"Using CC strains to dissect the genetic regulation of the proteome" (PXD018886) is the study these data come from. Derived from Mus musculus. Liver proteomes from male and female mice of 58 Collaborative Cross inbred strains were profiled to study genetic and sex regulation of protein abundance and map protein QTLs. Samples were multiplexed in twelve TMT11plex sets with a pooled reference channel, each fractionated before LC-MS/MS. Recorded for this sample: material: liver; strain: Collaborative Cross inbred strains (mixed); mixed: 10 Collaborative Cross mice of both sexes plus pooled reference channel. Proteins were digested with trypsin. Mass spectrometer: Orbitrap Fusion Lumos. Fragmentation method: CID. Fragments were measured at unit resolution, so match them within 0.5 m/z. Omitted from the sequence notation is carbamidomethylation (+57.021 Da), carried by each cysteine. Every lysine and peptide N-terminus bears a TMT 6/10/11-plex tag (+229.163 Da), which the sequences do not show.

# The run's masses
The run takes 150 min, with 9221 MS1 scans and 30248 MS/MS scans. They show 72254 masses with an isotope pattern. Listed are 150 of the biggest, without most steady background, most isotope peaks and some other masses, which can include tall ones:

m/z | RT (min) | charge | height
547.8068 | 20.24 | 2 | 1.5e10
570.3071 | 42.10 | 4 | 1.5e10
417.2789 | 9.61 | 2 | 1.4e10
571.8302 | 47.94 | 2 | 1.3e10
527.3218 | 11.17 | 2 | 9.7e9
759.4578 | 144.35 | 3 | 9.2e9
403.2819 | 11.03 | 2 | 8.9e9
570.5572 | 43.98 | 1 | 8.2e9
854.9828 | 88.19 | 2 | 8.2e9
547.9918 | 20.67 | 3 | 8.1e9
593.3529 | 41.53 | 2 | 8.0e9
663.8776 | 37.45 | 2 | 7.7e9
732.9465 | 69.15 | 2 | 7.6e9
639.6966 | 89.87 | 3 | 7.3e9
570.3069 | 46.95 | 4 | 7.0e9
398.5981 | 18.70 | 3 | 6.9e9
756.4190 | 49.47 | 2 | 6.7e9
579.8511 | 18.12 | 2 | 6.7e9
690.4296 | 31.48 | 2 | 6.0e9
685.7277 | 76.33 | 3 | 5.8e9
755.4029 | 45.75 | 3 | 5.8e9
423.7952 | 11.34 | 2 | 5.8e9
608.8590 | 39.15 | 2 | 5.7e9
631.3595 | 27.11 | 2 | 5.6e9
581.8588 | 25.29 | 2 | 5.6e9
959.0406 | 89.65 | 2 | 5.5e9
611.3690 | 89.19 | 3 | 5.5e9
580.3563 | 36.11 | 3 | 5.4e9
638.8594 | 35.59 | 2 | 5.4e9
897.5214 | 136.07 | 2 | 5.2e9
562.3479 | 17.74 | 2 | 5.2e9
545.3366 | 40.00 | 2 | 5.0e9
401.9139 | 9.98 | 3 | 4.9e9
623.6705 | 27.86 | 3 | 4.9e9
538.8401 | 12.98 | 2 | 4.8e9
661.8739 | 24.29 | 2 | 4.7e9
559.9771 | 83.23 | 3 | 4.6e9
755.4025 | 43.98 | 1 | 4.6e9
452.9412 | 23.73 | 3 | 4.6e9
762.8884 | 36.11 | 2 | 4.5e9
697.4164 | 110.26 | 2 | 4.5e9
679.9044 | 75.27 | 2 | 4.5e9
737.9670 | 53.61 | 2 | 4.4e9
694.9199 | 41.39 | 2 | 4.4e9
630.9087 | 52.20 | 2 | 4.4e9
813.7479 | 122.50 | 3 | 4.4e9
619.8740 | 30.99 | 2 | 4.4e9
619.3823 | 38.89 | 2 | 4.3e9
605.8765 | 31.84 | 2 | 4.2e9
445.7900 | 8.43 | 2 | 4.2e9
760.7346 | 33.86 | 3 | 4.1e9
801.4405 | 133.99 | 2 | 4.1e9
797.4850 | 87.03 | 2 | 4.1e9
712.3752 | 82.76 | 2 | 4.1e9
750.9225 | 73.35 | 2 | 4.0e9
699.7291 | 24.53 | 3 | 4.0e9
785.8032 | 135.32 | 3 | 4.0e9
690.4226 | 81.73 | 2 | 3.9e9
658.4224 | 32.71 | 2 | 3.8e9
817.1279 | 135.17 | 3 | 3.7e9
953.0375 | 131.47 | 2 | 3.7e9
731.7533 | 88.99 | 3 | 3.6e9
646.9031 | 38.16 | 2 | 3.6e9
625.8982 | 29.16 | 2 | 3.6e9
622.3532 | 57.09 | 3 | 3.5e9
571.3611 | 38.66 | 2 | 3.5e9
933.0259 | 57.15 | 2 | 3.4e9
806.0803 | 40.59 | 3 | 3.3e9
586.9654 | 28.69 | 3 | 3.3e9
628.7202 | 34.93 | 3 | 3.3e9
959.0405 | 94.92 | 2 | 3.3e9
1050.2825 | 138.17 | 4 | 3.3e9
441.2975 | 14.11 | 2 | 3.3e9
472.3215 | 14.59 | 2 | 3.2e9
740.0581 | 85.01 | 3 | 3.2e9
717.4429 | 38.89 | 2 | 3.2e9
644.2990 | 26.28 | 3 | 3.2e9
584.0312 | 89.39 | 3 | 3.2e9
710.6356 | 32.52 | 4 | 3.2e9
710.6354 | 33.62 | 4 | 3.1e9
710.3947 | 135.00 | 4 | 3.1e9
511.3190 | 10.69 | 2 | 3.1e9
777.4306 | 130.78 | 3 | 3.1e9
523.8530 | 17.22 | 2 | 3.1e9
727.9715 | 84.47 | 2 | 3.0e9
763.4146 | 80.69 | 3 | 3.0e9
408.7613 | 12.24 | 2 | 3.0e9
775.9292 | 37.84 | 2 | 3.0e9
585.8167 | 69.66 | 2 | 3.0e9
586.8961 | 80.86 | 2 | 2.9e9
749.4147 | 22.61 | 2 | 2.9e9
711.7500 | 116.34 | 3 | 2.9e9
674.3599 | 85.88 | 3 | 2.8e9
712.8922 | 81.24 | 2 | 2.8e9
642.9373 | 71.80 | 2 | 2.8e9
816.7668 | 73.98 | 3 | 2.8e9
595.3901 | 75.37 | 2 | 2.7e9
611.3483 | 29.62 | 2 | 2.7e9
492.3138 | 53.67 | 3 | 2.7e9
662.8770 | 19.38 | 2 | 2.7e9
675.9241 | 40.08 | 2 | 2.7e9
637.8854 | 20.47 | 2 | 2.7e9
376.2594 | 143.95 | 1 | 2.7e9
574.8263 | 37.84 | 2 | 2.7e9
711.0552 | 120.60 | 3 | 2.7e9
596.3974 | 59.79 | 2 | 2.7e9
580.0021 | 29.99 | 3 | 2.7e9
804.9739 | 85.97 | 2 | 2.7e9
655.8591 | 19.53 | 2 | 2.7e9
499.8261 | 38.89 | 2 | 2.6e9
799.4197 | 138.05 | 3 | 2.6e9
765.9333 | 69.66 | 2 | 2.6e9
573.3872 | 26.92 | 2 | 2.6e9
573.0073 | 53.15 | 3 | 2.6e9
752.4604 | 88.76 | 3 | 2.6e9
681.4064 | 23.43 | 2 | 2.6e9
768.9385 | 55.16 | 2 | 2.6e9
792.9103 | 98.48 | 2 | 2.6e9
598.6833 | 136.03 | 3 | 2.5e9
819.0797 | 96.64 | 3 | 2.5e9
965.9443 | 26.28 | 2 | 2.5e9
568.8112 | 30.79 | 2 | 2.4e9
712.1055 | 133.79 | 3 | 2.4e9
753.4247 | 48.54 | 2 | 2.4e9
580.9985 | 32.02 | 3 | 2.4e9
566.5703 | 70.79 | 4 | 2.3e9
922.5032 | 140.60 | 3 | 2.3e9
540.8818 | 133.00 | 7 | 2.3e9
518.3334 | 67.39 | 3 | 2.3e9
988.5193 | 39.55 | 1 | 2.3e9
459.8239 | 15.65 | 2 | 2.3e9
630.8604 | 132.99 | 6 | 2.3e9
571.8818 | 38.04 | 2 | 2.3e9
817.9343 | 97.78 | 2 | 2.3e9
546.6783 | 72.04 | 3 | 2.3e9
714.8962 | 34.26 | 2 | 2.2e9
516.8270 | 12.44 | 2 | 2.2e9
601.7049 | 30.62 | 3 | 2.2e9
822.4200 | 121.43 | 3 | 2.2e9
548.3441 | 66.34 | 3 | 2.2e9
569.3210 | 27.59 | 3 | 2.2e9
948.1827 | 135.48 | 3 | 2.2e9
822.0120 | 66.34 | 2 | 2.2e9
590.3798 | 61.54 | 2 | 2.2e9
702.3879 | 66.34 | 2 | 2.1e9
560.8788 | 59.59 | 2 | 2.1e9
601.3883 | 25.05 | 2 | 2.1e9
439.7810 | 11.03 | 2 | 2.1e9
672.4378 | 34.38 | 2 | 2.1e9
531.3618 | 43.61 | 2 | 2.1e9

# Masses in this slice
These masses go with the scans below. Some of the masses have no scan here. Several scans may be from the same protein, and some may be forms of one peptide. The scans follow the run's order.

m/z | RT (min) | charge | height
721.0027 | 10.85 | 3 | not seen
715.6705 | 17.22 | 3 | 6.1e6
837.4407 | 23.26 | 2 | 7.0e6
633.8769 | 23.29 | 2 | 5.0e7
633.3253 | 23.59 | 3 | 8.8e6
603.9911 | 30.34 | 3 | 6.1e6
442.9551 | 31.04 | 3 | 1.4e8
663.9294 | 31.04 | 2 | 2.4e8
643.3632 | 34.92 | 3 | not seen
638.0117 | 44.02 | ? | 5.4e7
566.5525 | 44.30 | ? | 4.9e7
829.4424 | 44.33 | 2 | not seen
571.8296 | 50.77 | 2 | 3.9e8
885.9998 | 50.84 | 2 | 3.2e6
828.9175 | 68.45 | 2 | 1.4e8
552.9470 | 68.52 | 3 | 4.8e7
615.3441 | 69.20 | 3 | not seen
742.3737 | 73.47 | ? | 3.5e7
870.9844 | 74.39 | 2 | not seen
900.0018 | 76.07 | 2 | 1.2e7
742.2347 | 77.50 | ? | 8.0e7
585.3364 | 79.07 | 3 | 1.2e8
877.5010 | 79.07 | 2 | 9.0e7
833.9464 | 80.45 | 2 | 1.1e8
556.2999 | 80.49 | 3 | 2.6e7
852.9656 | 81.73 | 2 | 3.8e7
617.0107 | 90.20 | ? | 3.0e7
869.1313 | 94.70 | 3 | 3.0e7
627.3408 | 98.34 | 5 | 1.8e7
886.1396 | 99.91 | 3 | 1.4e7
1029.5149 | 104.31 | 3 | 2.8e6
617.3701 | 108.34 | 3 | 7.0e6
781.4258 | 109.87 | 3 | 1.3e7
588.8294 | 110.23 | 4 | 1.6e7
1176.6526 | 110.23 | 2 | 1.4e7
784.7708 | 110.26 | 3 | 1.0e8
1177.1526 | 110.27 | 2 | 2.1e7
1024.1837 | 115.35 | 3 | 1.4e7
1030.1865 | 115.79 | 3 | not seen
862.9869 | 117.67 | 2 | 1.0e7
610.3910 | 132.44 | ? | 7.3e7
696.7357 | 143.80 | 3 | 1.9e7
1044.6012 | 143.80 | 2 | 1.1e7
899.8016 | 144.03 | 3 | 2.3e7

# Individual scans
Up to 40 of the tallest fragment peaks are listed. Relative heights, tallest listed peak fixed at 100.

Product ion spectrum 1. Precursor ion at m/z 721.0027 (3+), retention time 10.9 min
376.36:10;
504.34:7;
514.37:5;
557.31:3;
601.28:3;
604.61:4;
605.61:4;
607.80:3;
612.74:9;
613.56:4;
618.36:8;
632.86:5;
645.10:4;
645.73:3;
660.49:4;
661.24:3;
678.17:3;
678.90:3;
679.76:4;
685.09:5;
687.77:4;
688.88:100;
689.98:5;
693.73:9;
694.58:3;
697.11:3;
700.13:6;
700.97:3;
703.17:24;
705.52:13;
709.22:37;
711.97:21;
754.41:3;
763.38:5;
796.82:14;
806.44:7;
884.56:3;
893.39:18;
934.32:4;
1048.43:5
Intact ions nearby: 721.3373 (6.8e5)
Assignments: 376.36 is y1; 504.34 is y2; 514.37 is b4; 557.31 is y7^2; 618.36 is y3; 705.52 is y4; 806.44 is y5; 893.39 is b14^2; 1048.43 is b8
Best match: GGAVMCENCM[Oxidation]TSNQK [98%]
From: Transcriptional repressor p66 alpha (Gatad2a, Q8CHY6)

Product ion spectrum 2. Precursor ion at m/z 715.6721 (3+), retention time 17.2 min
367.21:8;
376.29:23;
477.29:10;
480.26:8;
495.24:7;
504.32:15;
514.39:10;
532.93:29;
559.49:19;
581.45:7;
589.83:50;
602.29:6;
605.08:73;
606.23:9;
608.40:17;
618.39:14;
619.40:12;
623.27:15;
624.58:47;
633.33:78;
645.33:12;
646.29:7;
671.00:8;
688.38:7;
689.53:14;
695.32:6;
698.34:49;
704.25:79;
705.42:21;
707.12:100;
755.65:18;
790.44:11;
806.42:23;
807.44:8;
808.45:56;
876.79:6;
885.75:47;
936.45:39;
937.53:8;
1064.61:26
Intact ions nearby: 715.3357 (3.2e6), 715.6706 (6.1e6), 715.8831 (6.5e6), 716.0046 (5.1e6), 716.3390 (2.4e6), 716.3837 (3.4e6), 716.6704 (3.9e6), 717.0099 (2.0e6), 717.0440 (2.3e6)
Compared with scan 1, the neutral mass is about 15.99 Da lighter. Recurring here: that scan's b4, y1, y2, y3, y4 and y5. Shifted by that mass, divided by the ion's charge: scan 1's b14^2 to 885.75.
Assignments: 376.29 is y1; 504.32 is y2; 514.39 is b4; 605.08 is b9^2; 618.39 is y3; 645.33 is b5; 671.00 is y9^2; 688.38 is y4-NH3; 705.42 is y4; 806.42 is y5; 807.44 is y5+i; 885.75 is b14^2; 937.53 is y6
Best match: GGAVMCENCMTSNQK [90%]
From: Transcriptional repressor p66 alpha (Gatad2a, Q8CHY6)

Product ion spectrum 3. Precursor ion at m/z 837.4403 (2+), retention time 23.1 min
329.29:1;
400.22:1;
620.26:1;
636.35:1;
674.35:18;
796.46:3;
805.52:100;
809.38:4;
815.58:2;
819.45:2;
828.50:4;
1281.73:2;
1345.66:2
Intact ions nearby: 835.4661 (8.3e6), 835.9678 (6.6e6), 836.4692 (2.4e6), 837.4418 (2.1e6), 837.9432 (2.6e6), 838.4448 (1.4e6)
Assignments: 329.29 is b1; 400.22 is b2; 620.26 is y6; 828.50 is prec-H2O^2
Best match: VATYM[Oxidation]SGVGLTSSR [60%]
From: Uridine diphosphate glucose pyrophosphatase NUDT14 (Nudt14, Q9D142), if the peptide is right

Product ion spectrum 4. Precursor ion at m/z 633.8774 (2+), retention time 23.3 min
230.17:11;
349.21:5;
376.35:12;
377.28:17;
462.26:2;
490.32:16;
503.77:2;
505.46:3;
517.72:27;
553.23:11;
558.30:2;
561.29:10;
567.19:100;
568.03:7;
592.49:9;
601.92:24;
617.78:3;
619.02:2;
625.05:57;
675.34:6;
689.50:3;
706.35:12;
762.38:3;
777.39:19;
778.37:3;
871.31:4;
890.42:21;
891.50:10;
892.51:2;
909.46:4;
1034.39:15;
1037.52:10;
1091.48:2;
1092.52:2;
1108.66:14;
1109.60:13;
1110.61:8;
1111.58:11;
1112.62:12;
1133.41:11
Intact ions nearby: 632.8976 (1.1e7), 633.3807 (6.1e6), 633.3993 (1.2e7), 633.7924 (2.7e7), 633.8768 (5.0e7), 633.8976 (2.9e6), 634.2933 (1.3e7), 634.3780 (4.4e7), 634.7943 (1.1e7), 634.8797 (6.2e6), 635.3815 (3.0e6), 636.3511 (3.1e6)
Assignments: 349.21 is a1; 376.35 is y1; 377.28 is b1; 462.26 is a2; 490.32 is b2; 505.46 is y2; 561.29 is b3; 592.49 is y3; 625.05 is prec-H2O^2; 675.34 is b4; 706.35 is y4; 762.38 is b5; 777.39 is y5; 778.37 is y5+i; 890.42 is y6; 891.50 is b6; 892.51 is b6+i
Best match: FLANSEK [98%]
From: ATP-binding cassette sub-family C member 2 (Abcc2, Q8VI47)

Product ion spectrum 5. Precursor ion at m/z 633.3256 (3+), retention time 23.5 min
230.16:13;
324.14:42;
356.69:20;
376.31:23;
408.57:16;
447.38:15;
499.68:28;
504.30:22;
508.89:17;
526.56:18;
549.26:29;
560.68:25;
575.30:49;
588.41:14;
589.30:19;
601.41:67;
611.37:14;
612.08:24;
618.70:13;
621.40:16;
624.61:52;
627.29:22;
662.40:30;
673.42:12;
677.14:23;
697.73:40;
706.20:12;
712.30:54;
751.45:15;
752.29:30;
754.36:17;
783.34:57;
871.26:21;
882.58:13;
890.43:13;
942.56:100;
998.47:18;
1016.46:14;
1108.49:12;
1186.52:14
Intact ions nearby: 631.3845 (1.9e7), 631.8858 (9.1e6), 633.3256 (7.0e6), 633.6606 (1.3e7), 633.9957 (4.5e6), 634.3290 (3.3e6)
Assignments: 356.69 is y6^2; 499.68 is b7-H2O^2; 504.30 is y4; 508.89 is b7^2 or y13^3; 549.26 is b8-H2O^2; 575.30 is y5; 589.30 is b4; 627.29 is prec-H2O^3; 662.40 is b10^2; 697.73 is b11^2; 712.30 is y6; 752.29 is b5; 783.34 is y7; 882.58 is y8; 998.47 is b7-H2O; 1016.46 is b7; 1186.52 is b9
Best match: GSQSYYTVAHAISER [99%]
From: SWI/SNF-related matrix-associated actin-dependent regulator of chromatin subfamily A member 2 (Smarca2, Q6DIC0)

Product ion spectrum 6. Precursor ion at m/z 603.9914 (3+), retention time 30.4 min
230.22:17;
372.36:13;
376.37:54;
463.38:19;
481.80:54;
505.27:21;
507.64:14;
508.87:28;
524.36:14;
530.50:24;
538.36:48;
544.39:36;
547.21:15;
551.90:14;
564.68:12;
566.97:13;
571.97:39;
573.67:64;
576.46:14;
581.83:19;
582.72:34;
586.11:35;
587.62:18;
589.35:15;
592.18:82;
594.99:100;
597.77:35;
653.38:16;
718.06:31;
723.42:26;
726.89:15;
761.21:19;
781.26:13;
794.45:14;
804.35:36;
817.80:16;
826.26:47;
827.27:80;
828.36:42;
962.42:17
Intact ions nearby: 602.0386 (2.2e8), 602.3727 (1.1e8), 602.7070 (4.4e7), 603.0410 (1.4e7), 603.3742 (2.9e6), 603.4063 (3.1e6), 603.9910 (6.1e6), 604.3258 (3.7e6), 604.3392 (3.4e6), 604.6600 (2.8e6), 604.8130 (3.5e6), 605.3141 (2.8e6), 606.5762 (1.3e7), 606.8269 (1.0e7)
Assignments: 372.36 is b4^2; 376.37 is y1; 505.27 is y2; 508.87 is b6^2; 544.39 is b7^2; 592.18 is y3; 653.38 is b9^2; 718.06 is b10^2; 723.42 is y4; 794.45 is y5
Best match: DRIELCAMSEK [99%]
From: SWI/SNF-related matrix-associated actin-dependent regulator of chromatin subfamily A containing DEAD/H box 1 (Smarcad1, Q04692)

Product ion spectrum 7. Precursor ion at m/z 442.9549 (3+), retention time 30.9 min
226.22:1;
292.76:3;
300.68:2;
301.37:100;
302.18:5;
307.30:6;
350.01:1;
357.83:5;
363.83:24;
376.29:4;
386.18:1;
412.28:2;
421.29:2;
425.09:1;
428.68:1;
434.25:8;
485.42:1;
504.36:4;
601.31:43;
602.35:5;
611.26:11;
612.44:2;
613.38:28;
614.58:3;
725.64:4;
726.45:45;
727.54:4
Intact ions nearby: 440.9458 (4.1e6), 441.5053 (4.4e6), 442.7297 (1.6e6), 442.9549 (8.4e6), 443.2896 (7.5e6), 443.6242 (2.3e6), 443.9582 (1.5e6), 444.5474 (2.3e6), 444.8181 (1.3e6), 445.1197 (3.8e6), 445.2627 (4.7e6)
Assignments: 301.37 is y3^2 or b1; 307.30 is b4^2; 357.83 is y4^2; 363.83 is b5^2; 376.29 is y1; 504.36 is y2; 601.31 is y3; 602.35 is y3+i; 613.38 is b4; 614.58 is b4+i; 726.45 is b5; 727.54 is b5+i
Best match: ALAQIPQK [99%]
From: UDP-glucuronosyltransferase (Ugt2b36, Q3UEP4) (or a close relative)

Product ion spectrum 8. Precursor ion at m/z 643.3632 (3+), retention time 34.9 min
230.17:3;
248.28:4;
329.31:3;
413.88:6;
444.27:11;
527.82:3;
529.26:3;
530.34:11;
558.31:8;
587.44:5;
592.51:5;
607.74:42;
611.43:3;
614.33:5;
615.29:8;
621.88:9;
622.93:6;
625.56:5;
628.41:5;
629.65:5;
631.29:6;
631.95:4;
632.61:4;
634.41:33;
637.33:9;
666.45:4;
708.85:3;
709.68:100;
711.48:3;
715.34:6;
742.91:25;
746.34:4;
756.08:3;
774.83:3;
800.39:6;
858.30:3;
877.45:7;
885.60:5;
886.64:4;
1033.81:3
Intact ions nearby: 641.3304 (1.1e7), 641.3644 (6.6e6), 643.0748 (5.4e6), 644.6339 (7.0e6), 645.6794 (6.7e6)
Assignments: 329.31 is b1; 444.27 is y3 or b2; 530.34 is y10^2; 607.74 is y12^2; 637.33 is prec-H2O^3; 715.34 is b5; 742.91 is y15^2 or b14^2; 800.39 is y16^2; 877.45 is b16^2
Best match: VN[Deamidated]SLAPGAISGTEGLRR [60%]
From: Peroxisomal 2,4-dienoyl-CoA reductase [(3E)-enoyl-CoA-producing] (Decr2, Q9WV68), if the peptide is right

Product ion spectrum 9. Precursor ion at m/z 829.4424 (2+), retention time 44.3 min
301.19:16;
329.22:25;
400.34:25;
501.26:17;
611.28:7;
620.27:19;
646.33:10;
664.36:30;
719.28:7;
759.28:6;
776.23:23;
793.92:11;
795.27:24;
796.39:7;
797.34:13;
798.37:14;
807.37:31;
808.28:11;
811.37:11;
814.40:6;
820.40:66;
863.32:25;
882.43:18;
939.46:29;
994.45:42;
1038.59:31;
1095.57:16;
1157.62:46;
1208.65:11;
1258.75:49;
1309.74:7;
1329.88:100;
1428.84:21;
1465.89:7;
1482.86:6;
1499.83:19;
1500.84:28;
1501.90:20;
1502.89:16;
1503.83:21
Assignments: 301.19 is a1; 329.22 is b1; 400.34 is b2; 501.26 is b3; 620.27 is y6; 646.33 is b4-H2O; 664.36 is b4; 719.28 is y7; 759.28 is y8-NH3; 776.23 is y8; 795.27 is b5; 796.39 is b5+i; 820.40 is prec-H2O^2; 863.32 is y9; 882.43 is b6; 939.46 is b7; 994.45 is y10; 1038.59 is b8; 1095.57 is b9; 1157.62 is y11; 1208.65 is b10; 1258.75 is y12; 1309.74 is b11; 1329.88 is y13; 1465.89 is b13-H2O
Best match: VATYMSGVGLTSSR [99%]
From: Uridine diphosphate glucose pyrophosphatase NUDT14 (Nudt14, Q9D142)

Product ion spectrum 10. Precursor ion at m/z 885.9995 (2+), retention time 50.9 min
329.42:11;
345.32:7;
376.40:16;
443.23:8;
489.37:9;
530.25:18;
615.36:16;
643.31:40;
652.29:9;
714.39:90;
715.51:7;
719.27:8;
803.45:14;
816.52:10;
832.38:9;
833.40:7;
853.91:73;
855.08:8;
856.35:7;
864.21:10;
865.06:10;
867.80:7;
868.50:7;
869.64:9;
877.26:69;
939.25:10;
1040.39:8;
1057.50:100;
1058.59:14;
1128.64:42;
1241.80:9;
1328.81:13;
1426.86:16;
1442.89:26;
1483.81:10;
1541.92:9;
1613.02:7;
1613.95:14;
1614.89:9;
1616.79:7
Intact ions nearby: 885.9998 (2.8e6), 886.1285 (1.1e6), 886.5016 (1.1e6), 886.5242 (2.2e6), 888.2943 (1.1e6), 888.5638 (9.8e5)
Assignments: 329.42 is b1; 345.32 is y3; 443.23 is b2; 530.25 is b3; 615.36 is a4 or y6-NH3; 643.31 is b4; 714.39 is b5; 715.51 is b5+i; 719.27 is y7; 832.38 is y8; 868.50 is b7; 877.26 is prec-H2O^2; 1040.39 is y11-NH3; 1057.50 is y11; 1058.59 is y11+i; 1128.64 is y12; 1241.80 is y13; 1328.81 is y14; 1426.86 is b13; 1442.89 is y15; 1483.81 is b14
Best match: VNSLAPGAISGTEGLR [99%]
From: Peroxisomal 2,4-dienoyl-CoA reductase [(3E)-enoyl-CoA-producing] (Decr2, Q9WV68)

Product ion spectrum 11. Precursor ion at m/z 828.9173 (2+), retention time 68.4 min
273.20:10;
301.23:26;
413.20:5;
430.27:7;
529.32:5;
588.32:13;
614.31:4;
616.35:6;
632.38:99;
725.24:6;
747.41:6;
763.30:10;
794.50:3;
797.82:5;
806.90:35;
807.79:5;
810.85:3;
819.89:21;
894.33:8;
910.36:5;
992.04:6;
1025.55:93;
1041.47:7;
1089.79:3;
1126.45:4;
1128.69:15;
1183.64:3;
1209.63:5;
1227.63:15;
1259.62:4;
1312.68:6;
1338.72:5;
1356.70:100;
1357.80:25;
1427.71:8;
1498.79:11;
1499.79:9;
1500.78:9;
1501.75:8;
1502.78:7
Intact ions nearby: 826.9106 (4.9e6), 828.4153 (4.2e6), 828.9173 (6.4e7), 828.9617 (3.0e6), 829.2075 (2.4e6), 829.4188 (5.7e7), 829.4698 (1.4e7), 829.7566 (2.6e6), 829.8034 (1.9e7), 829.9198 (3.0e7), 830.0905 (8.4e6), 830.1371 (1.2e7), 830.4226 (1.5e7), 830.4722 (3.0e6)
Assignments: 273.20 is a1; 301.23 is b1; 413.20 is y4-NH3; 430.27 is y4; 529.32 is b3; 588.32 is a4; 614.31 is y6-H2O; 616.35 is b4; 632.38 is y6; 747.41 is y7; 763.30 is b5; 819.89 is prec-H2O^2; 894.33 is y8; 910.36 is b6; 1025.55 is b7; 1041.47 is y9; 1126.45 is b8; 1128.69 is y10; 1209.63 is b9-H2O; 1227.63 is b9; 1259.62 is y11; 1338.72 is y12-H2O; 1356.70 is y12; 1357.80 is y12+i
Best match: APMSFFDTTPTGR [99%]
From: ATP-binding cassette sub-family C member 2 (Abcc2, Q8VI47)

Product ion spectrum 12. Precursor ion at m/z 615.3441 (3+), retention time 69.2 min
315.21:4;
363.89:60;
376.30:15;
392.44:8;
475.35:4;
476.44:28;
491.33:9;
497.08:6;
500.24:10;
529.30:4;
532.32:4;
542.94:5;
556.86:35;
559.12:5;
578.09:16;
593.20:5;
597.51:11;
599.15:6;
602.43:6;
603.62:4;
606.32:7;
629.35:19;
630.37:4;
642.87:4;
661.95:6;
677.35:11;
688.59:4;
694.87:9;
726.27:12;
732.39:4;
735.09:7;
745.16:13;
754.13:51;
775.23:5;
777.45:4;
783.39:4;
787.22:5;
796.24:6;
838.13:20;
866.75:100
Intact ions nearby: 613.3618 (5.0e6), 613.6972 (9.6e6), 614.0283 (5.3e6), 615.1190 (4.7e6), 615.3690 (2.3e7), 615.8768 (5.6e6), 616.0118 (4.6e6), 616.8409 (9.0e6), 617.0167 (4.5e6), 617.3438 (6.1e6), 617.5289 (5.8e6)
Assignments: 376.30 is y1; 491.33 is y2; 500.24 is b6^2; 529.30 is y7^2; 556.86 is b7^2; 602.43 is y3-NH3; 677.35 is b9^2; 726.27 is b10-H2O^2 or b10-NH3^2; 732.39 is y4; 735.09 is b10^2
Best match: HLFCPDLLQDK [95%]
From: Peroxisomal 2,4-dienoyl-CoA reductase [(3E)-enoyl-CoA-producing] (Decr2, Q9WV68)

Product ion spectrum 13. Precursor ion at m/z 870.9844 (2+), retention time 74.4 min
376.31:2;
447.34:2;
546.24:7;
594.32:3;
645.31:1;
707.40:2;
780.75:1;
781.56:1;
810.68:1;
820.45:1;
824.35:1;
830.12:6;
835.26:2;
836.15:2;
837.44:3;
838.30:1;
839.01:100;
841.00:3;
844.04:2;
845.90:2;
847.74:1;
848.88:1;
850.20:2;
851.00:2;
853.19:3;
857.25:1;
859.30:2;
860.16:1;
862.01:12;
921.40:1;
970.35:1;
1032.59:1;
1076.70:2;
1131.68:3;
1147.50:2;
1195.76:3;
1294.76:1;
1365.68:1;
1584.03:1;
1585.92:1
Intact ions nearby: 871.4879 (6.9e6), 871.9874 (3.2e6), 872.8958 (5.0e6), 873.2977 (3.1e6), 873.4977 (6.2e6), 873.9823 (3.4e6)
Assignments: 546.24 is b3; 594.32 is y3; 707.40 is y4; 862.01 is prec-H2O^2; 1195.76 is y8
Best match: SNDVM[Oxidation]EIIFAK [99%]
From: UDP-glucuronosyltransferase (Ugt2b36, Q3UEP4)

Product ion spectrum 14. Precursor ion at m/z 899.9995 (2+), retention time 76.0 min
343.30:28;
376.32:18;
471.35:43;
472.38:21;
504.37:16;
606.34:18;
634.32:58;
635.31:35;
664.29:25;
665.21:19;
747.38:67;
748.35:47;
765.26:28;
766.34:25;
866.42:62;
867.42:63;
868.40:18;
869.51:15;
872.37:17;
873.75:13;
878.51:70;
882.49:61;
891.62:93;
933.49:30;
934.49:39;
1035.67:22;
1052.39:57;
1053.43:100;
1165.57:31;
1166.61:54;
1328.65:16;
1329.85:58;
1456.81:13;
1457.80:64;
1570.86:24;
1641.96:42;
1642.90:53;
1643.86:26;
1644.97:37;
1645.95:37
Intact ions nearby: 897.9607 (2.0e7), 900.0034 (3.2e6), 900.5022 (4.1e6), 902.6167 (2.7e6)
Assignments: 343.30 is b1; 376.32 is y1; 471.35 is b2; 504.37 is y2; 606.34 is a3; 634.32 is b3; 664.29 is y3; 747.38 is b4; 765.26 is y4; 866.42 is y5; 933.49 is b5; 1052.39 is y6; 1165.57 is y7; 1328.65 is y8; 1456.81 is y9
Best match: LQYLWTTCQK [99%]
From: Rho GTPase-activating protein 17 (Arhgap17, Q3UIA2)

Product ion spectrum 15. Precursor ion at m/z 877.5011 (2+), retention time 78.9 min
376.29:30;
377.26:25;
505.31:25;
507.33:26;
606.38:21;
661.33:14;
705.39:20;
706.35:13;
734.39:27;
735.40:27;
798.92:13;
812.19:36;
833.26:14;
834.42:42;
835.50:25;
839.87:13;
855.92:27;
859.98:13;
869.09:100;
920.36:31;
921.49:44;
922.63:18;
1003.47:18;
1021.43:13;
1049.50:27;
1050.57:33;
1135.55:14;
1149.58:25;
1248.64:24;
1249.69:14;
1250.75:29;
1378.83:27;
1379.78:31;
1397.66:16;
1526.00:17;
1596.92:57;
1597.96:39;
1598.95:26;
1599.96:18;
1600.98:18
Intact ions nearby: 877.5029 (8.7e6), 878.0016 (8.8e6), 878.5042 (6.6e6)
Assignments: 376.29 is y1; 377.26 is b1; 505.31 is b2; 507.33 is y2; 606.38 is b3; 705.39 is b4; 734.39 is y4; 834.42 is b5; 835.50 is b5+i; 920.36 is y6; 921.49 is b6; 922.63 is b6+i; 1003.47 is b7-NH3; 1049.50 is y7; 1249.69 is y9; 1378.83 is b10
Best match: FQTVESVNLMK [99%]
From: Platelet-activating factor acetylhydrolase 2, cytoplasmic (Pafah2, Q8VDG7)

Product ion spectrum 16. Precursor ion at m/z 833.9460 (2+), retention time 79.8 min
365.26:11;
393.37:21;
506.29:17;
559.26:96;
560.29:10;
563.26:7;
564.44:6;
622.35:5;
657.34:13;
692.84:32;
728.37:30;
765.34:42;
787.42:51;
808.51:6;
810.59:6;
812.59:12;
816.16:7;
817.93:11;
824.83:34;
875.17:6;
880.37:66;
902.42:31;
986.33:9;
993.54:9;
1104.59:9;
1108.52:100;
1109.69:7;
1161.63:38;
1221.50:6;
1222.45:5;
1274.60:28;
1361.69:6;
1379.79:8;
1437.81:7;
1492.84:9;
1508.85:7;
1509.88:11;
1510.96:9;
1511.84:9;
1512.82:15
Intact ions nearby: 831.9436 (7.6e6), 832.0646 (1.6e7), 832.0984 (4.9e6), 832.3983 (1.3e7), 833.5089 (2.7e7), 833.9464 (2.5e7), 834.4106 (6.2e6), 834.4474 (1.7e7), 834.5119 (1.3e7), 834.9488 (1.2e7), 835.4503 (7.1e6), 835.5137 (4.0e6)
Assignments: 365.26 is a1; 393.37 is b1; 506.29 is b2; 559.26 is y5; 560.29 is y5+i; 563.26 is b3; 622.35 is a4; 657.34 is y6-NH3; 765.34 is b5; 787.42 is y7; 824.83 is prec-H2O^2; 880.37 is b6; 902.42 is y8; 993.54 is b7; 1104.59 is y10; 1108.52 is b8; 1109.69 is b8+i; 1161.63 is y11; 1221.50 is b9; 1222.45 is b9+i; 1274.60 is y12; 1361.69 is b11-H2O; 1379.79 is b11; 1492.84 is b12
Best match: YLGSDDLDLSAIR [99%]
From: ATP-binding cassette sub-family C member 2 (Abcc2, Q8VI47)

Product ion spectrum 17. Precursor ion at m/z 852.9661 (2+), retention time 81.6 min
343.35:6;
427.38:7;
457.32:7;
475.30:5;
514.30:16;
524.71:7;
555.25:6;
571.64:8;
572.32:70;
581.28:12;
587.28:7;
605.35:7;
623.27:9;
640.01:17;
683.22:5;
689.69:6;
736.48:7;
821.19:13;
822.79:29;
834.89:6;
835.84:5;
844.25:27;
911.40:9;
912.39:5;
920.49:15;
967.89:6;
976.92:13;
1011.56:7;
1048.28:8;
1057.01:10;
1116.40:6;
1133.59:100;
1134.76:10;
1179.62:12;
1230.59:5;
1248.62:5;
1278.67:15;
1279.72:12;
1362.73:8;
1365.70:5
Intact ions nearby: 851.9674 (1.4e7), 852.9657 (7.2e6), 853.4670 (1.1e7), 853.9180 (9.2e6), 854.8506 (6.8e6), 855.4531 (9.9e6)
Assignments: 343.35 is b1; 457.32 is b2; 555.25 is b3-NH3; 572.32 is b3; 844.25 is prec-H2O^2; 1011.56 is b8; 1133.59 is y11; 1134.76 is y11+i; 1230.59 is y12-H2O; 1248.62 is y12; 1362.73 is y13
Best match: INN[Deamidated]GLGIVFSNGNR [75%]
From: Cytochrome P450 2C39 (Cyp2c39, P56656), if the peptide is right

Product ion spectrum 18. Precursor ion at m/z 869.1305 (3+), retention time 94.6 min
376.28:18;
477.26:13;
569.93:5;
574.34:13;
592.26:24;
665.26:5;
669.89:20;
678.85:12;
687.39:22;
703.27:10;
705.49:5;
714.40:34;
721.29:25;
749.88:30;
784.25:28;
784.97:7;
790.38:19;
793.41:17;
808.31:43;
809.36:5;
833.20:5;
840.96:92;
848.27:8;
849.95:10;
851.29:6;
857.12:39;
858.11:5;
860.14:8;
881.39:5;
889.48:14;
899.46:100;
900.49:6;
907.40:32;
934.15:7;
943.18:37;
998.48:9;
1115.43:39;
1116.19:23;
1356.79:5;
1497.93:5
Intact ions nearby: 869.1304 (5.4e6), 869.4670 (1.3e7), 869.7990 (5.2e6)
Assignments: 376.28 is y1; 477.26 is y2; 574.34 is y3-H2O; 592.26 is y3; 669.89 is b11-H2O^2; 678.85 is b11^2; 687.39 is b4; 703.27 is y4-H2O; 705.49 is b12-H2O^2; 714.40 is b12^2; 721.29 is y4; 749.88 is b13^2; 784.25 is b5 or b14-H2O^2; 790.38 is y5-H2O; 793.41 is b14^2; 808.31 is y5; 809.36 is y5+i; 840.96 is b15-H2O^2; 849.95 is b15^2; 881.39 is b6; 889.48 is y6-H2O; 899.46 is b16^2; 907.40 is y6; 934.15 is b17-H2O^2; 943.18 is b17^2; 998.48 is b18-H2O^2; 1115.43 is b20^2; 1356.79 is b11
Best match: TVQEPPGSMSIAASLVSEDTK [99%]
From: RAB11-binding protein RELCH (Relch, Q148V7)

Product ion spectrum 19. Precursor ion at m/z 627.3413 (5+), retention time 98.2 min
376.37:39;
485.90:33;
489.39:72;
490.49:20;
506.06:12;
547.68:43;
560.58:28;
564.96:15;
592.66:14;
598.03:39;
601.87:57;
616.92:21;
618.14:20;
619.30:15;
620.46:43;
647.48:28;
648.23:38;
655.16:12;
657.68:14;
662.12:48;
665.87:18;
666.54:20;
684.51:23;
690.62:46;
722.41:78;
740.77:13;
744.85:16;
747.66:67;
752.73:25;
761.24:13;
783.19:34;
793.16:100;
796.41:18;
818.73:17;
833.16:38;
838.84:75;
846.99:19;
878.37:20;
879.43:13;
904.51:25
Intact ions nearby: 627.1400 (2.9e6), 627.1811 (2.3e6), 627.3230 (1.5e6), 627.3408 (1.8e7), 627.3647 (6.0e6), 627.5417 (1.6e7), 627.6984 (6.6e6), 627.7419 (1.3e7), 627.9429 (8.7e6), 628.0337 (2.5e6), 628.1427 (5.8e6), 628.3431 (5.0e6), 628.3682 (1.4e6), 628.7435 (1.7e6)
Assignments: 376.37 is y1; 489.39 is y2; 490.49 is y2+i; 547.68 is y11^3; 601.87 is y12^3; 620.46 is y3; 665.87 is b8^2; 690.62 is y14^3; 722.41 is b14^3; 747.66 is b9^2 or b4; 752.73 is y15^3; 783.19 is b10^2; 796.41 is y16^3; 818.73 is b11^2; 838.84 is y17^3 or b17^3; 846.99 is b12^2
Best match: LYLQMWEHYAAGNKPDHMIK [99%]
From: UDP-N-acetylglucosamine--peptide N-acetylglucosaminyltransferase 110 kDa subunit (Ogt, Q8CGY8)

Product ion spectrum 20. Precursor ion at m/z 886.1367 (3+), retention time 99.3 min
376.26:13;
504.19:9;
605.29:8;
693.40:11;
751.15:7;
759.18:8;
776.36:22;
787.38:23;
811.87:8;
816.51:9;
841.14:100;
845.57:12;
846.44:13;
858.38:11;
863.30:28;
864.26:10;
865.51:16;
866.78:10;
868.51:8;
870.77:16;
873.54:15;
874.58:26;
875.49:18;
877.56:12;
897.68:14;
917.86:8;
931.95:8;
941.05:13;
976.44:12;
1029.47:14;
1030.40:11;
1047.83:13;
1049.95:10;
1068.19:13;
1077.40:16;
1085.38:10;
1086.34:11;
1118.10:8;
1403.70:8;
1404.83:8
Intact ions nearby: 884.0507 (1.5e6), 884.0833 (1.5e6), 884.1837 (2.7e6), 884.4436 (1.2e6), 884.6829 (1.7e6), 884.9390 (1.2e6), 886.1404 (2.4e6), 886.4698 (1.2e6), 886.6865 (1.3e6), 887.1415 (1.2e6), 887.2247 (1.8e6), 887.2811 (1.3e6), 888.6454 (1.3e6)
Assignments: 376.26 is y1; 504.19 is y2; 605.29 is y3; 693.40 is b11-H2O^2; 759.18 is b12^2; 776.36 is y5; 787.38 is a6; 841.14 is b13^2; 846.44 is y6-NH3; 863.30 is y6; 864.26 is y6+i; 897.68 is b14^2; 931.95 is b15-H2O^2; 941.05 is b15^2; 976.44 is y7; 1029.47 is b8; 1030.40 is b8+i; 1068.19 is b18-H2O^2; 1077.40 is b18^2; 1403.70 is b11; 1404.83 is b11+i
Best match: NLASLSDVCTINYISGNTQK [90%]
From: Tudor domain-containing protein 7 (Tdrd7, Q8K1H1)

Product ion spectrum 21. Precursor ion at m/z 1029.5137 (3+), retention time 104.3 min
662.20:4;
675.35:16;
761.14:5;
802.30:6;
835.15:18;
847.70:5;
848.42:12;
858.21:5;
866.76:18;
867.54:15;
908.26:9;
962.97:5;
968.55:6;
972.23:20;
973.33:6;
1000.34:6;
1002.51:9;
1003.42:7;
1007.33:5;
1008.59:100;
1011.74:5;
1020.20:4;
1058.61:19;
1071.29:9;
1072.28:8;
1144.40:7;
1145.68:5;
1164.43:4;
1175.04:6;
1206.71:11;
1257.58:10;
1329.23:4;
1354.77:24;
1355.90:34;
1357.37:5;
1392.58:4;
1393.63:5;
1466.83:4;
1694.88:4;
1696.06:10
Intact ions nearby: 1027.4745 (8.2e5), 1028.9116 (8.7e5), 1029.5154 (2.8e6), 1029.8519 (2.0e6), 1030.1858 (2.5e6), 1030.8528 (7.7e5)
Assignments: 675.35 is y3; 848.42 is y13^2; 866.76 is b14^2; 962.97 is b16-H2O^2; 972.23 is b7; 973.33 is b7+i; 1000.34 is b17^2; 1008.59 is y16^2; 1071.29 is b8; 1072.28 is b8+i; 1144.40 is y8; 1164.43 is y19^2; 1206.71 is b21^2; 1257.58 is y9; 1354.77 is y10; 1355.90 is b23^2; 1392.58 is b11; 1694.88 is y13
Best match: D[Dehydrated]DGNM[Oxidation]PDVPSHPQDPLGPSLDWLK [15%] or DD[Dehydrated]GNM[Oxidation]PDVPSHPQDPLGPSLDWLK [15%] or DDGNM[Oxidation]PD[Dehydrated]VPSHPQDPLGPSLDWLK [10%]
Localization is not certain.
From: NADH dehydrogenase [ubiquinone] 1 alpha subcomplex subunit 3 (Ndufa3, Q9CQ91), if the peptide is right

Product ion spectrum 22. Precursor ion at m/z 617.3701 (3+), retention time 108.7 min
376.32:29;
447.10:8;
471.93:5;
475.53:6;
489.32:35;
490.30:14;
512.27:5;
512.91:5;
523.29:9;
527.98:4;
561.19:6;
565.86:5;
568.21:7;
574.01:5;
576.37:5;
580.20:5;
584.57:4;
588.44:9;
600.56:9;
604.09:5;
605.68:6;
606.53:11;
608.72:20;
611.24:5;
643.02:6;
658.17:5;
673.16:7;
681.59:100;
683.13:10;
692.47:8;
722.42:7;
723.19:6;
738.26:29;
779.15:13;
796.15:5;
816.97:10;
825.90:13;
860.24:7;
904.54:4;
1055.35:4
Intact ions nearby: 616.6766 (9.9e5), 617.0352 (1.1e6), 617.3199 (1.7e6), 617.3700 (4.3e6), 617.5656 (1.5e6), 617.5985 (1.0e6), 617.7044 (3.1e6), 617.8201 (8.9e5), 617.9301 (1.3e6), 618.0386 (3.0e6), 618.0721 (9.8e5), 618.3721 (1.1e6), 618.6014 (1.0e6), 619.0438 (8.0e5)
Assignments: 376.32 is y1; 447.10 is b6^2; 475.53 is b7^2; 489.32 is y2; 490.30 is y2+i; 580.20 is y9^2; 588.44 is y3; 681.59 is b11^2; 692.47 is b4; 738.26 is b12^2
Best match: PFAFSLGQGQVIK [90%]
From: Peptidyl-prolyl cis-trans isomerase FKBP5 (Fkbp5, Q64378)

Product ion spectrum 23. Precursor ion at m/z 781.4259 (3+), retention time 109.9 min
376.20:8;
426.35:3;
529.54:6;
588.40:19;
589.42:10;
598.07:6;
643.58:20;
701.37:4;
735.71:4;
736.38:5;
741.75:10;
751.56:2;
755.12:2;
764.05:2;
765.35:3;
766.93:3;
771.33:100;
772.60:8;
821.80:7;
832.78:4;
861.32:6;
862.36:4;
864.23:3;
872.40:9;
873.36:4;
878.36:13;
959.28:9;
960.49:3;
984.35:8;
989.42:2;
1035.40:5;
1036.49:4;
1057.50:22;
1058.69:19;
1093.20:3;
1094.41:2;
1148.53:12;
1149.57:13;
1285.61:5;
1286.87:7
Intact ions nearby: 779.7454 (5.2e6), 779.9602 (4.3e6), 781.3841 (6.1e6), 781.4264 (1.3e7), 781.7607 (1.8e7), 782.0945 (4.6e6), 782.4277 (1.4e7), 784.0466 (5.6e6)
Assignments: 376.20 is y1; 426.35 is b2; 588.40 is y3; 589.42 is y3+i; 643.58 is b9^2; 701.37 is y4; 736.38 is y10^2; 741.75 is b11^2; 861.32 is y5; 862.36 is y5+i; 872.40 is b6; 873.36 is b6+i; 878.36 is b13^2; 959.28 is y14^2; 984.35 is b15^2; 1035.40 is b7; 1036.49 is b7+i; 1057.50 is y7; 1058.69 is y7+i; 1148.53 is b8; 1285.61 is b9
Best match: PVPFSDYIHPVCLPDK [99%]
From: Prothrombin (F2, P19221)

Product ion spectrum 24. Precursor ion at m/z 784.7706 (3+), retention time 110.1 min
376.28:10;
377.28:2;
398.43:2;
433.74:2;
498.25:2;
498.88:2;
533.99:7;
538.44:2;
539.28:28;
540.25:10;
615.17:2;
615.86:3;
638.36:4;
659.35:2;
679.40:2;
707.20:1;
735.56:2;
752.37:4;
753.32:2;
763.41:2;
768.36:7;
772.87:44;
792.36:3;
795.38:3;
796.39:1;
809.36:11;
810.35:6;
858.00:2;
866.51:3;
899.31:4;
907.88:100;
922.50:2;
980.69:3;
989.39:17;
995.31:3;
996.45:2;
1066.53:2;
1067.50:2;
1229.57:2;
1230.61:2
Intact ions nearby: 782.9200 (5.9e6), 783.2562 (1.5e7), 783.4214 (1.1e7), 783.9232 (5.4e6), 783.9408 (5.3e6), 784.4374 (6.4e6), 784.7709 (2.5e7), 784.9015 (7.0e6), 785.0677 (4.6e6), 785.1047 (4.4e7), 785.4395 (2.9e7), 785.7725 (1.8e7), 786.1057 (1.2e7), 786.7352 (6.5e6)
Assignments: 376.28 is y1; 377.28 is y1+i; 498.25 is b7^2; 533.99 is b8^2; 539.28 is y2; 540.25 is y2+i; 615.17 is b9^2; 638.36 is y3; 752.37 is y4; 753.32 is y4+i; 772.87 is b12^2; 795.38 is b5; 796.39 is b5+i; 809.36 is y5; 810.35 is y5+i; 866.51 is b6; 907.88 is b15^2; 922.50 is y6; 1066.53 is b8; 1229.57 is b9; 1230.61 is b9+i
Best match: QNPLLAEAYSNLGNVYK [99%]
From: UDP-N-acetylglucosamine--peptide N-acetylglucosaminyltransferase 110 kDa subunit (Ogt, Q8CGY8)

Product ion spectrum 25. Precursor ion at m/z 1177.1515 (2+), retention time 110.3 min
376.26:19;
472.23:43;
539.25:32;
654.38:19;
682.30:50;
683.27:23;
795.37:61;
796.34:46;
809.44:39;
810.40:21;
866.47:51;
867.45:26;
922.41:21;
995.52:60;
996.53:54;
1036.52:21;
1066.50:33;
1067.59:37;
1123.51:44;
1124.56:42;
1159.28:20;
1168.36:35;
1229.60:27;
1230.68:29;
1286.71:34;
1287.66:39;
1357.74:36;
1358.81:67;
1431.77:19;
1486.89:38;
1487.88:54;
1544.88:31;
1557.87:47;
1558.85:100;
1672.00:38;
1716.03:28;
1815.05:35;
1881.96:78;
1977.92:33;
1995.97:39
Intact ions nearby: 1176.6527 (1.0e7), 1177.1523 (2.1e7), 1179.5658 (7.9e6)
Assignments: 376.26 is y1; 472.23 is b2; 539.25 is y2; 654.38 is a4; 682.30 is b4; 683.27 is b4+i; 795.37 is b5; 809.44 is y5; 810.40 is y5+i; 866.47 is b6; 867.45 is b6+i; 922.41 is y6; 995.52 is b7; 1066.50 is b8; 1124.56 is y8; 1168.36 is prec-H2O^2; 1229.60 is b9; 1287.66 is y9; 1358.81 is y10; 1431.77 is b11; 1487.88 is y11; 1544.88 is b12; 1558.85 is y12; 1672.00 is y13; 1716.03 is b14; 1815.05 is b15; 1881.96 is y15; 1977.92 is b16; 1995.97 is y16
Best match: QNPLLAEAYSN[Deamidated]LGNVYK [45%] or Q[Deamidated]NPLLAEAYSNLGNVYK [20%] or QN[Deamidated]PLLAEAYSNLGNVYK [20%]
From: UDP-N-acetylglucosamine--peptide N-acetylglucosaminyltransferase 110 kDa subunit (Ogt, Q8CGY8)

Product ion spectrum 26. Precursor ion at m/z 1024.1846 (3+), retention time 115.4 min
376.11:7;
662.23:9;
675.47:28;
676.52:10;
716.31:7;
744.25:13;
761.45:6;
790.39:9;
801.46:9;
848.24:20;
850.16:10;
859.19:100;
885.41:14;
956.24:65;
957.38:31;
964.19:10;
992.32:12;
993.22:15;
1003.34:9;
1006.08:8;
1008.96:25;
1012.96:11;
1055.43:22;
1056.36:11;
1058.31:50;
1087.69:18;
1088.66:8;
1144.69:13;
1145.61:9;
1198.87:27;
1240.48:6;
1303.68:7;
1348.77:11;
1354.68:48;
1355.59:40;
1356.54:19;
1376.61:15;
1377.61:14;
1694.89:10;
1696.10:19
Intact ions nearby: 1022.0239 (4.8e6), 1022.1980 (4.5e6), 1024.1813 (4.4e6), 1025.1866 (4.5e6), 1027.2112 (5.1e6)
Assignments: 376.11 is y1; 675.47 is y3; 676.52 is y3+i; 716.31 is a5; 744.25 is b5; 790.39 is y4; 801.46 is b13^2; 848.24 is y13^2; 859.19 is b14^2; 885.41 is y5-H2O; 956.24 is b7; 957.38 is b7+i; 964.19 is b16^2; 992.32 is b17^2; 1008.96 is y16^2; 1055.43 is b8; 1056.36 is b8+i; 1058.31 is y17^2; 1087.69 is y7; 1088.66 is y7+i; 1144.69 is y8; 1145.61 is y8+i; 1198.87 is b21^2; 1354.68 is y10; 1355.59 is y10+i; 1376.61 is b11; 1377.61 is b11+i; 1694.89 is y13
Best match: D[Dehydrated]DGNMPDVPSHPQDPLGPSLDWLK [20%] or DD[Dehydrated]GNMPDVPSHPQDPLGPSLDWLK [20%]
Localization is not certain.
From: NADH dehydrogenase [ubiquinone] 1 alpha subcomplex subunit 3 (Ndufa3, Q9CQ91), if the peptide is right

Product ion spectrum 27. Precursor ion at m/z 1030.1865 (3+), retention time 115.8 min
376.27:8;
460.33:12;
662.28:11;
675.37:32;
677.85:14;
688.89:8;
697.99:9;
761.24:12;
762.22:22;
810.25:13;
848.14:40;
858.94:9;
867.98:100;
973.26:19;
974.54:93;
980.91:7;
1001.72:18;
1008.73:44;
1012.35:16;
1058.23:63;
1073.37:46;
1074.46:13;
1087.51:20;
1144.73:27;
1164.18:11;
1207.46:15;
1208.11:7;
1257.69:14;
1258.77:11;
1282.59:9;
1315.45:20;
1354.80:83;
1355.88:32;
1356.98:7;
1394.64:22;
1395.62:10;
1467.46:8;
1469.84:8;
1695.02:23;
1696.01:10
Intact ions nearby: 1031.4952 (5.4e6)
Assignments: 376.27 is y1; 460.33 is b2; 675.37 is y3; 677.85 is y10^2; 688.89 is b11-H2O^2; 697.99 is b11^2; 762.22 is b5; 810.25 is b13^2; 848.14 is y13^2; 858.94 is b14-H2O^2; 867.98 is b14^2; 973.26 is b16^2; 974.54 is b7; 1001.72 is b17^2; 1008.73 is y16^2; 1058.23 is y17^2; 1073.37 is b8; 1074.46 is b8+i; 1087.51 is y7; 1144.73 is y8; 1164.18 is y19^2; 1207.46 is b21^2; 1257.69 is y9 or b10; 1315.45 is y22^2; 1354.80 is y10; 1355.88 is y10+i; 1394.64 is b11; 1395.62 is b11+i; 1469.84 is y11; 1695.02 is y13; 1696.01 is y13+i
Best match: DDGNMPDVPSHPQDPLGPSLDWLK [99%]
From: NADH dehydrogenase [ubiquinone] 1 alpha subcomplex subunit 3 (Ndufa3, Q9CQ91)

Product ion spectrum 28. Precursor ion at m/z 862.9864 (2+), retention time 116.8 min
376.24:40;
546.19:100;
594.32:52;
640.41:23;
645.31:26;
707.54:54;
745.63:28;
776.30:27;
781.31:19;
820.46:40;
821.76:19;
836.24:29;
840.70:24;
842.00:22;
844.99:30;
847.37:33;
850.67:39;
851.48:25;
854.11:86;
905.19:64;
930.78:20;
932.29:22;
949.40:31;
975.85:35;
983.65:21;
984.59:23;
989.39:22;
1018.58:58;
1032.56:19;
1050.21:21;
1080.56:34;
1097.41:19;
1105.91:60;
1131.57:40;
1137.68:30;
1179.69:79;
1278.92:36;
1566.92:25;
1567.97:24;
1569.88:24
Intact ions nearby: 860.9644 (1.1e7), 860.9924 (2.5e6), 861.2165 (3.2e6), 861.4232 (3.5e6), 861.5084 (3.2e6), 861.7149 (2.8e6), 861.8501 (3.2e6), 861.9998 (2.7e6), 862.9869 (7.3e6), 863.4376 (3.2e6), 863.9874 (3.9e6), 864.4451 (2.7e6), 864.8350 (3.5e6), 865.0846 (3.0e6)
Against scan 13, this peptide measures about 16.00 Da lighter. Shared peaks include scan 13's b3, y3 and y4. Moved by the same mass: that scan's y8 to 1179.69.
Assignments: 376.24 is y1; 546.19 is b3; 594.32 is y3; 645.31 is b4; 707.54 is y4; 776.30 is b5; 820.46 is y5; 854.11 is prec-H2O^2; 949.40 is y6; 1018.58 is b7; 1080.56 is y7; 1131.57 is b8; 1179.69 is y8
Best match: SNDVMEIIFAK [99%]
From: UDP-glucuronosyltransferase (Ugt2b36, Q3UEP4)

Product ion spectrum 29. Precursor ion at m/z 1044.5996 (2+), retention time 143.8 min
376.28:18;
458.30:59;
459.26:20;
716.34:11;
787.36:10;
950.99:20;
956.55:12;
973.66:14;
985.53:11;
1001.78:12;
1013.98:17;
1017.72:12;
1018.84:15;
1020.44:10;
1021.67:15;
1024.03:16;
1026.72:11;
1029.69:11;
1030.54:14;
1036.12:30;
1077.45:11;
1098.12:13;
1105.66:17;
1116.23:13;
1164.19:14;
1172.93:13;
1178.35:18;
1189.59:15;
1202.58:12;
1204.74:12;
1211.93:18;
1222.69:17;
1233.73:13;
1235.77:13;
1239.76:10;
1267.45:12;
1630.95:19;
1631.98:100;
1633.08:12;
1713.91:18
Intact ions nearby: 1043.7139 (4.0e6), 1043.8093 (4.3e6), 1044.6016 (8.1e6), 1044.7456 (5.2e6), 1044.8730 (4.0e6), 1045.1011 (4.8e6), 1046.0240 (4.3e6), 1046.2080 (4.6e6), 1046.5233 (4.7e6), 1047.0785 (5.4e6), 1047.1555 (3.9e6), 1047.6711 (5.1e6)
Assignments: 376.28 is y1; 458.30 is b2; 459.26 is b2+i; 716.34 is y4; 787.36 is y5; 956.55 is y6-NH3 or a7; 973.66 is y6; 1630.95 is y12
Best match: IDPSTLQMWANILK [90%]
From: UDP-N-acetylglucosamine--peptide N-acetylglucosaminyltransferase 110 kDa subunit (Ogt, Q8CGY8)

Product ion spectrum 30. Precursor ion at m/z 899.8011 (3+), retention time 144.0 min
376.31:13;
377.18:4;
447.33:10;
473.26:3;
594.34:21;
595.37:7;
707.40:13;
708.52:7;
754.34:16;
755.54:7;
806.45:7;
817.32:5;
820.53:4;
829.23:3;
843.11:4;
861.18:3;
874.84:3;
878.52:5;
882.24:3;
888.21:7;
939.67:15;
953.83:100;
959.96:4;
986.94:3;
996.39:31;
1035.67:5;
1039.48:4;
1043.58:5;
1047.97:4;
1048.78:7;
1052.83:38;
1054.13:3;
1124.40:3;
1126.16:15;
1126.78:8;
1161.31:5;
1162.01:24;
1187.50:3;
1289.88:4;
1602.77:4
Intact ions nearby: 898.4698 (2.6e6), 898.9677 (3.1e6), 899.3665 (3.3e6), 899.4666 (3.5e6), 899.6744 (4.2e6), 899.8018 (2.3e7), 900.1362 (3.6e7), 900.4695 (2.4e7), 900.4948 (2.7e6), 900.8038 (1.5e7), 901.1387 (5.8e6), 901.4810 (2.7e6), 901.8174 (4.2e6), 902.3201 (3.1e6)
Against scan 28, this peptide measures about 972.42 Da heavier. Shared peaks include that scan's y1, y3, y4 and y5.
Assignments: 376.31 is y1; 447.33 is y2; 594.34 is y3; 595.37 is y3+i; 707.40 is y4; 708.52 is y4+i; 754.34 is b4; 755.54 is b4+i; 820.53 is y5; 874.84 is b13^2; 939.67 is b14^2; 986.94 is b15-H2O^2; 996.39 is b15^2; 1039.48 is b7; 1043.58 is b16-H2O^2; 1052.83 is b16^2; 1126.16 is b17^2; 1162.01 is b18^2
Best match: FETFPTSFSNDVM[Oxidation]EIIFAK [90%]
From: UDP-glucuronosyltransferase (Ugt2b36, Q3UEP4)

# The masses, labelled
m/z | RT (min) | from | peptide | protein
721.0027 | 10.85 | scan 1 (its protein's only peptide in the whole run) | GGAVMCENCM[Oxidation]TSNQK | Gatad2a (rests on one peptide)
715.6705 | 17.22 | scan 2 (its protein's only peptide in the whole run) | GGAVMCENCMTSNQK | Gatad2a (rests on one peptide)
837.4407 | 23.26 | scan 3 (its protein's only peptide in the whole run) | VATYM[Oxidation]SGVGLTSSR (uncertain) | Nudt14, if the peptide is right (rests on one peptide)
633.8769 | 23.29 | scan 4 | FLANSEK | Abcc2
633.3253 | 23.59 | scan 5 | GSQSYYTVAHAISER | Smarca2
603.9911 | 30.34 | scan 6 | DRIELCAMSEK | Smarcad1
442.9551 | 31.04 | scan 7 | ALAQIPQK | Ugt2b36 (or a close relative)
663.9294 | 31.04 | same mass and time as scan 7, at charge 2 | ALAQIPQK | Ugt2b36 (or a close relative)
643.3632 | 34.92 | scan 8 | VN[Deamidated]SLAPGAISGTEGLRR (uncertain) | Decr2, if the peptide is right
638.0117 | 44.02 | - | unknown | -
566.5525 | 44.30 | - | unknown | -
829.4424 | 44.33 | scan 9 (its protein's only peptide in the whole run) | VATYMSGVGLTSSR | Nudt14 (rests on one peptide)
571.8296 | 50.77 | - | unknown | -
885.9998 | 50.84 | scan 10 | VNSLAPGAISGTEGLR | Decr2
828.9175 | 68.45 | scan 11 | APMSFFDTTPTGR | Abcc2
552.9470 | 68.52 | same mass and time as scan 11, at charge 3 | APMSFFDTTPTGR | Abcc2
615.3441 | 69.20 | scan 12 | HLFCPDLLQDK | Decr2
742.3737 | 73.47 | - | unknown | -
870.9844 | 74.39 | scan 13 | SNDVM[Oxidation]EIIFAK | Ugt2b36
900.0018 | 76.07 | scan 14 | LQYLWTTCQK | Arhgap17
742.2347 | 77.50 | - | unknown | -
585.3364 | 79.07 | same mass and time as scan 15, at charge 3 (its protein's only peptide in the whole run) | FQTVESVNLMK | Pafah2 (rests on one peptide)
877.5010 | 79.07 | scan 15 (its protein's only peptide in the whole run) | FQTVESVNLMK | Pafah2 (rests on one peptide)
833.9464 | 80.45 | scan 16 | YLGSDDLDLSAIR | Abcc2
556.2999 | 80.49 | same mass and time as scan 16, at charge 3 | YLGSDDLDLSAIR | Abcc2
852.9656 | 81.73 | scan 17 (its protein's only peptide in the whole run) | INN[Deamidated]GLGIVFSNGNR (uncertain) | Cyp2c39, if the peptide is right (rests on one peptide)
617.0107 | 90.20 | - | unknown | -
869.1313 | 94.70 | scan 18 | TVQEPPGSMSIAASLVSEDTK | Relch
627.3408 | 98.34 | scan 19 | LYLQMWEHYAAGNKPDHMIK | Ogt
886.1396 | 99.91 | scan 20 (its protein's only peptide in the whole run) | NLASLSDVCTINYISGNTQK | Tdrd7 (rests on one peptide)
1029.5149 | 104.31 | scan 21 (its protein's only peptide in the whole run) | D[Dehydrated]DGNM[Oxidation]PDVPSHPQDPLGPSLDWLK (only a guess) | Ndufa3, if the peptide is right (rests on one peptide)
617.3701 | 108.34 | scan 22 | PFAFSLGQGQVIK | Fkbp5
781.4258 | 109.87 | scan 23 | PVPFSDYIHPVCLPDK | F2
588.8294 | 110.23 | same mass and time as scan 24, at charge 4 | QNPLLAEAYSNLGNVYK | Ogt
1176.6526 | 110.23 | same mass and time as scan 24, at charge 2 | QNPLLAEAYSNLGNVYK | Ogt
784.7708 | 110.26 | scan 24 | QNPLLAEAYSNLGNVYK | Ogt
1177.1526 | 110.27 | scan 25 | QNPLLAEAYSN[Deamidated]LGNVYK (uncertain) | Ogt
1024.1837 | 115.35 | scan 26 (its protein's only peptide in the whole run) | D[Dehydrated]DGNMPDVPSHPQDPLGPSLDWLK (only a guess) | Ndufa3, if the peptide is right (rests on one peptide)
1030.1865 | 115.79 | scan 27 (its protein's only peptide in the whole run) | DDGNMPDVPSHPQDPLGPSLDWLK | Ndufa3 (rests on one peptide)
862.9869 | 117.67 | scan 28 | SNDVMEIIFAK | Ugt2b36
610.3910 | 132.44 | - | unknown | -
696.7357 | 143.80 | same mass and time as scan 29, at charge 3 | IDPSTLQMWANILK | Ogt
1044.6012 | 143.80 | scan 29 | IDPSTLQMWANILK | Ogt
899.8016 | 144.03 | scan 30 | FETFPTSFSNDVM[Oxidation]EIIFAK | Ugt2b36

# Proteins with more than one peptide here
- Scans 4, 11 and 16: 3 peptides of ATP-binding cassette sub-family C member 2 (Abcc2, Q8VI47). These scans cover residues 614-626, 1065-1077 and 1180-1186 of its 1543 residues.
- Scans 7, 13, 28 and 30: 3 peptides of UDP-glucuronosyltransferase (Ugt2b36, Q3UEP4). These scans cover residues 74-92 and 328-335 of its 530 residues. 1 of the peptides could also come from a close relative.
- Scans 10 and 12: 2 peptides of Peroxisomal 2,4-dienoyl-CoA reductase [(3E)-enoyl-CoA-producing] (Decr2, Q9WV68). These scans cover residues 19-29 and 203-218 of its 292 residues. Scan 8 may belong here too.
- Scans 19, 24, 25 and 29: 3 peptides of UDP-N-acetylglucosamine--peptide N-acetylglucosaminyltransferase 110 kDa subunit (Ogt, Q8CGY8). These scans cover residues 84-100, 853-866 and 1019-1038 of its 1046 residues.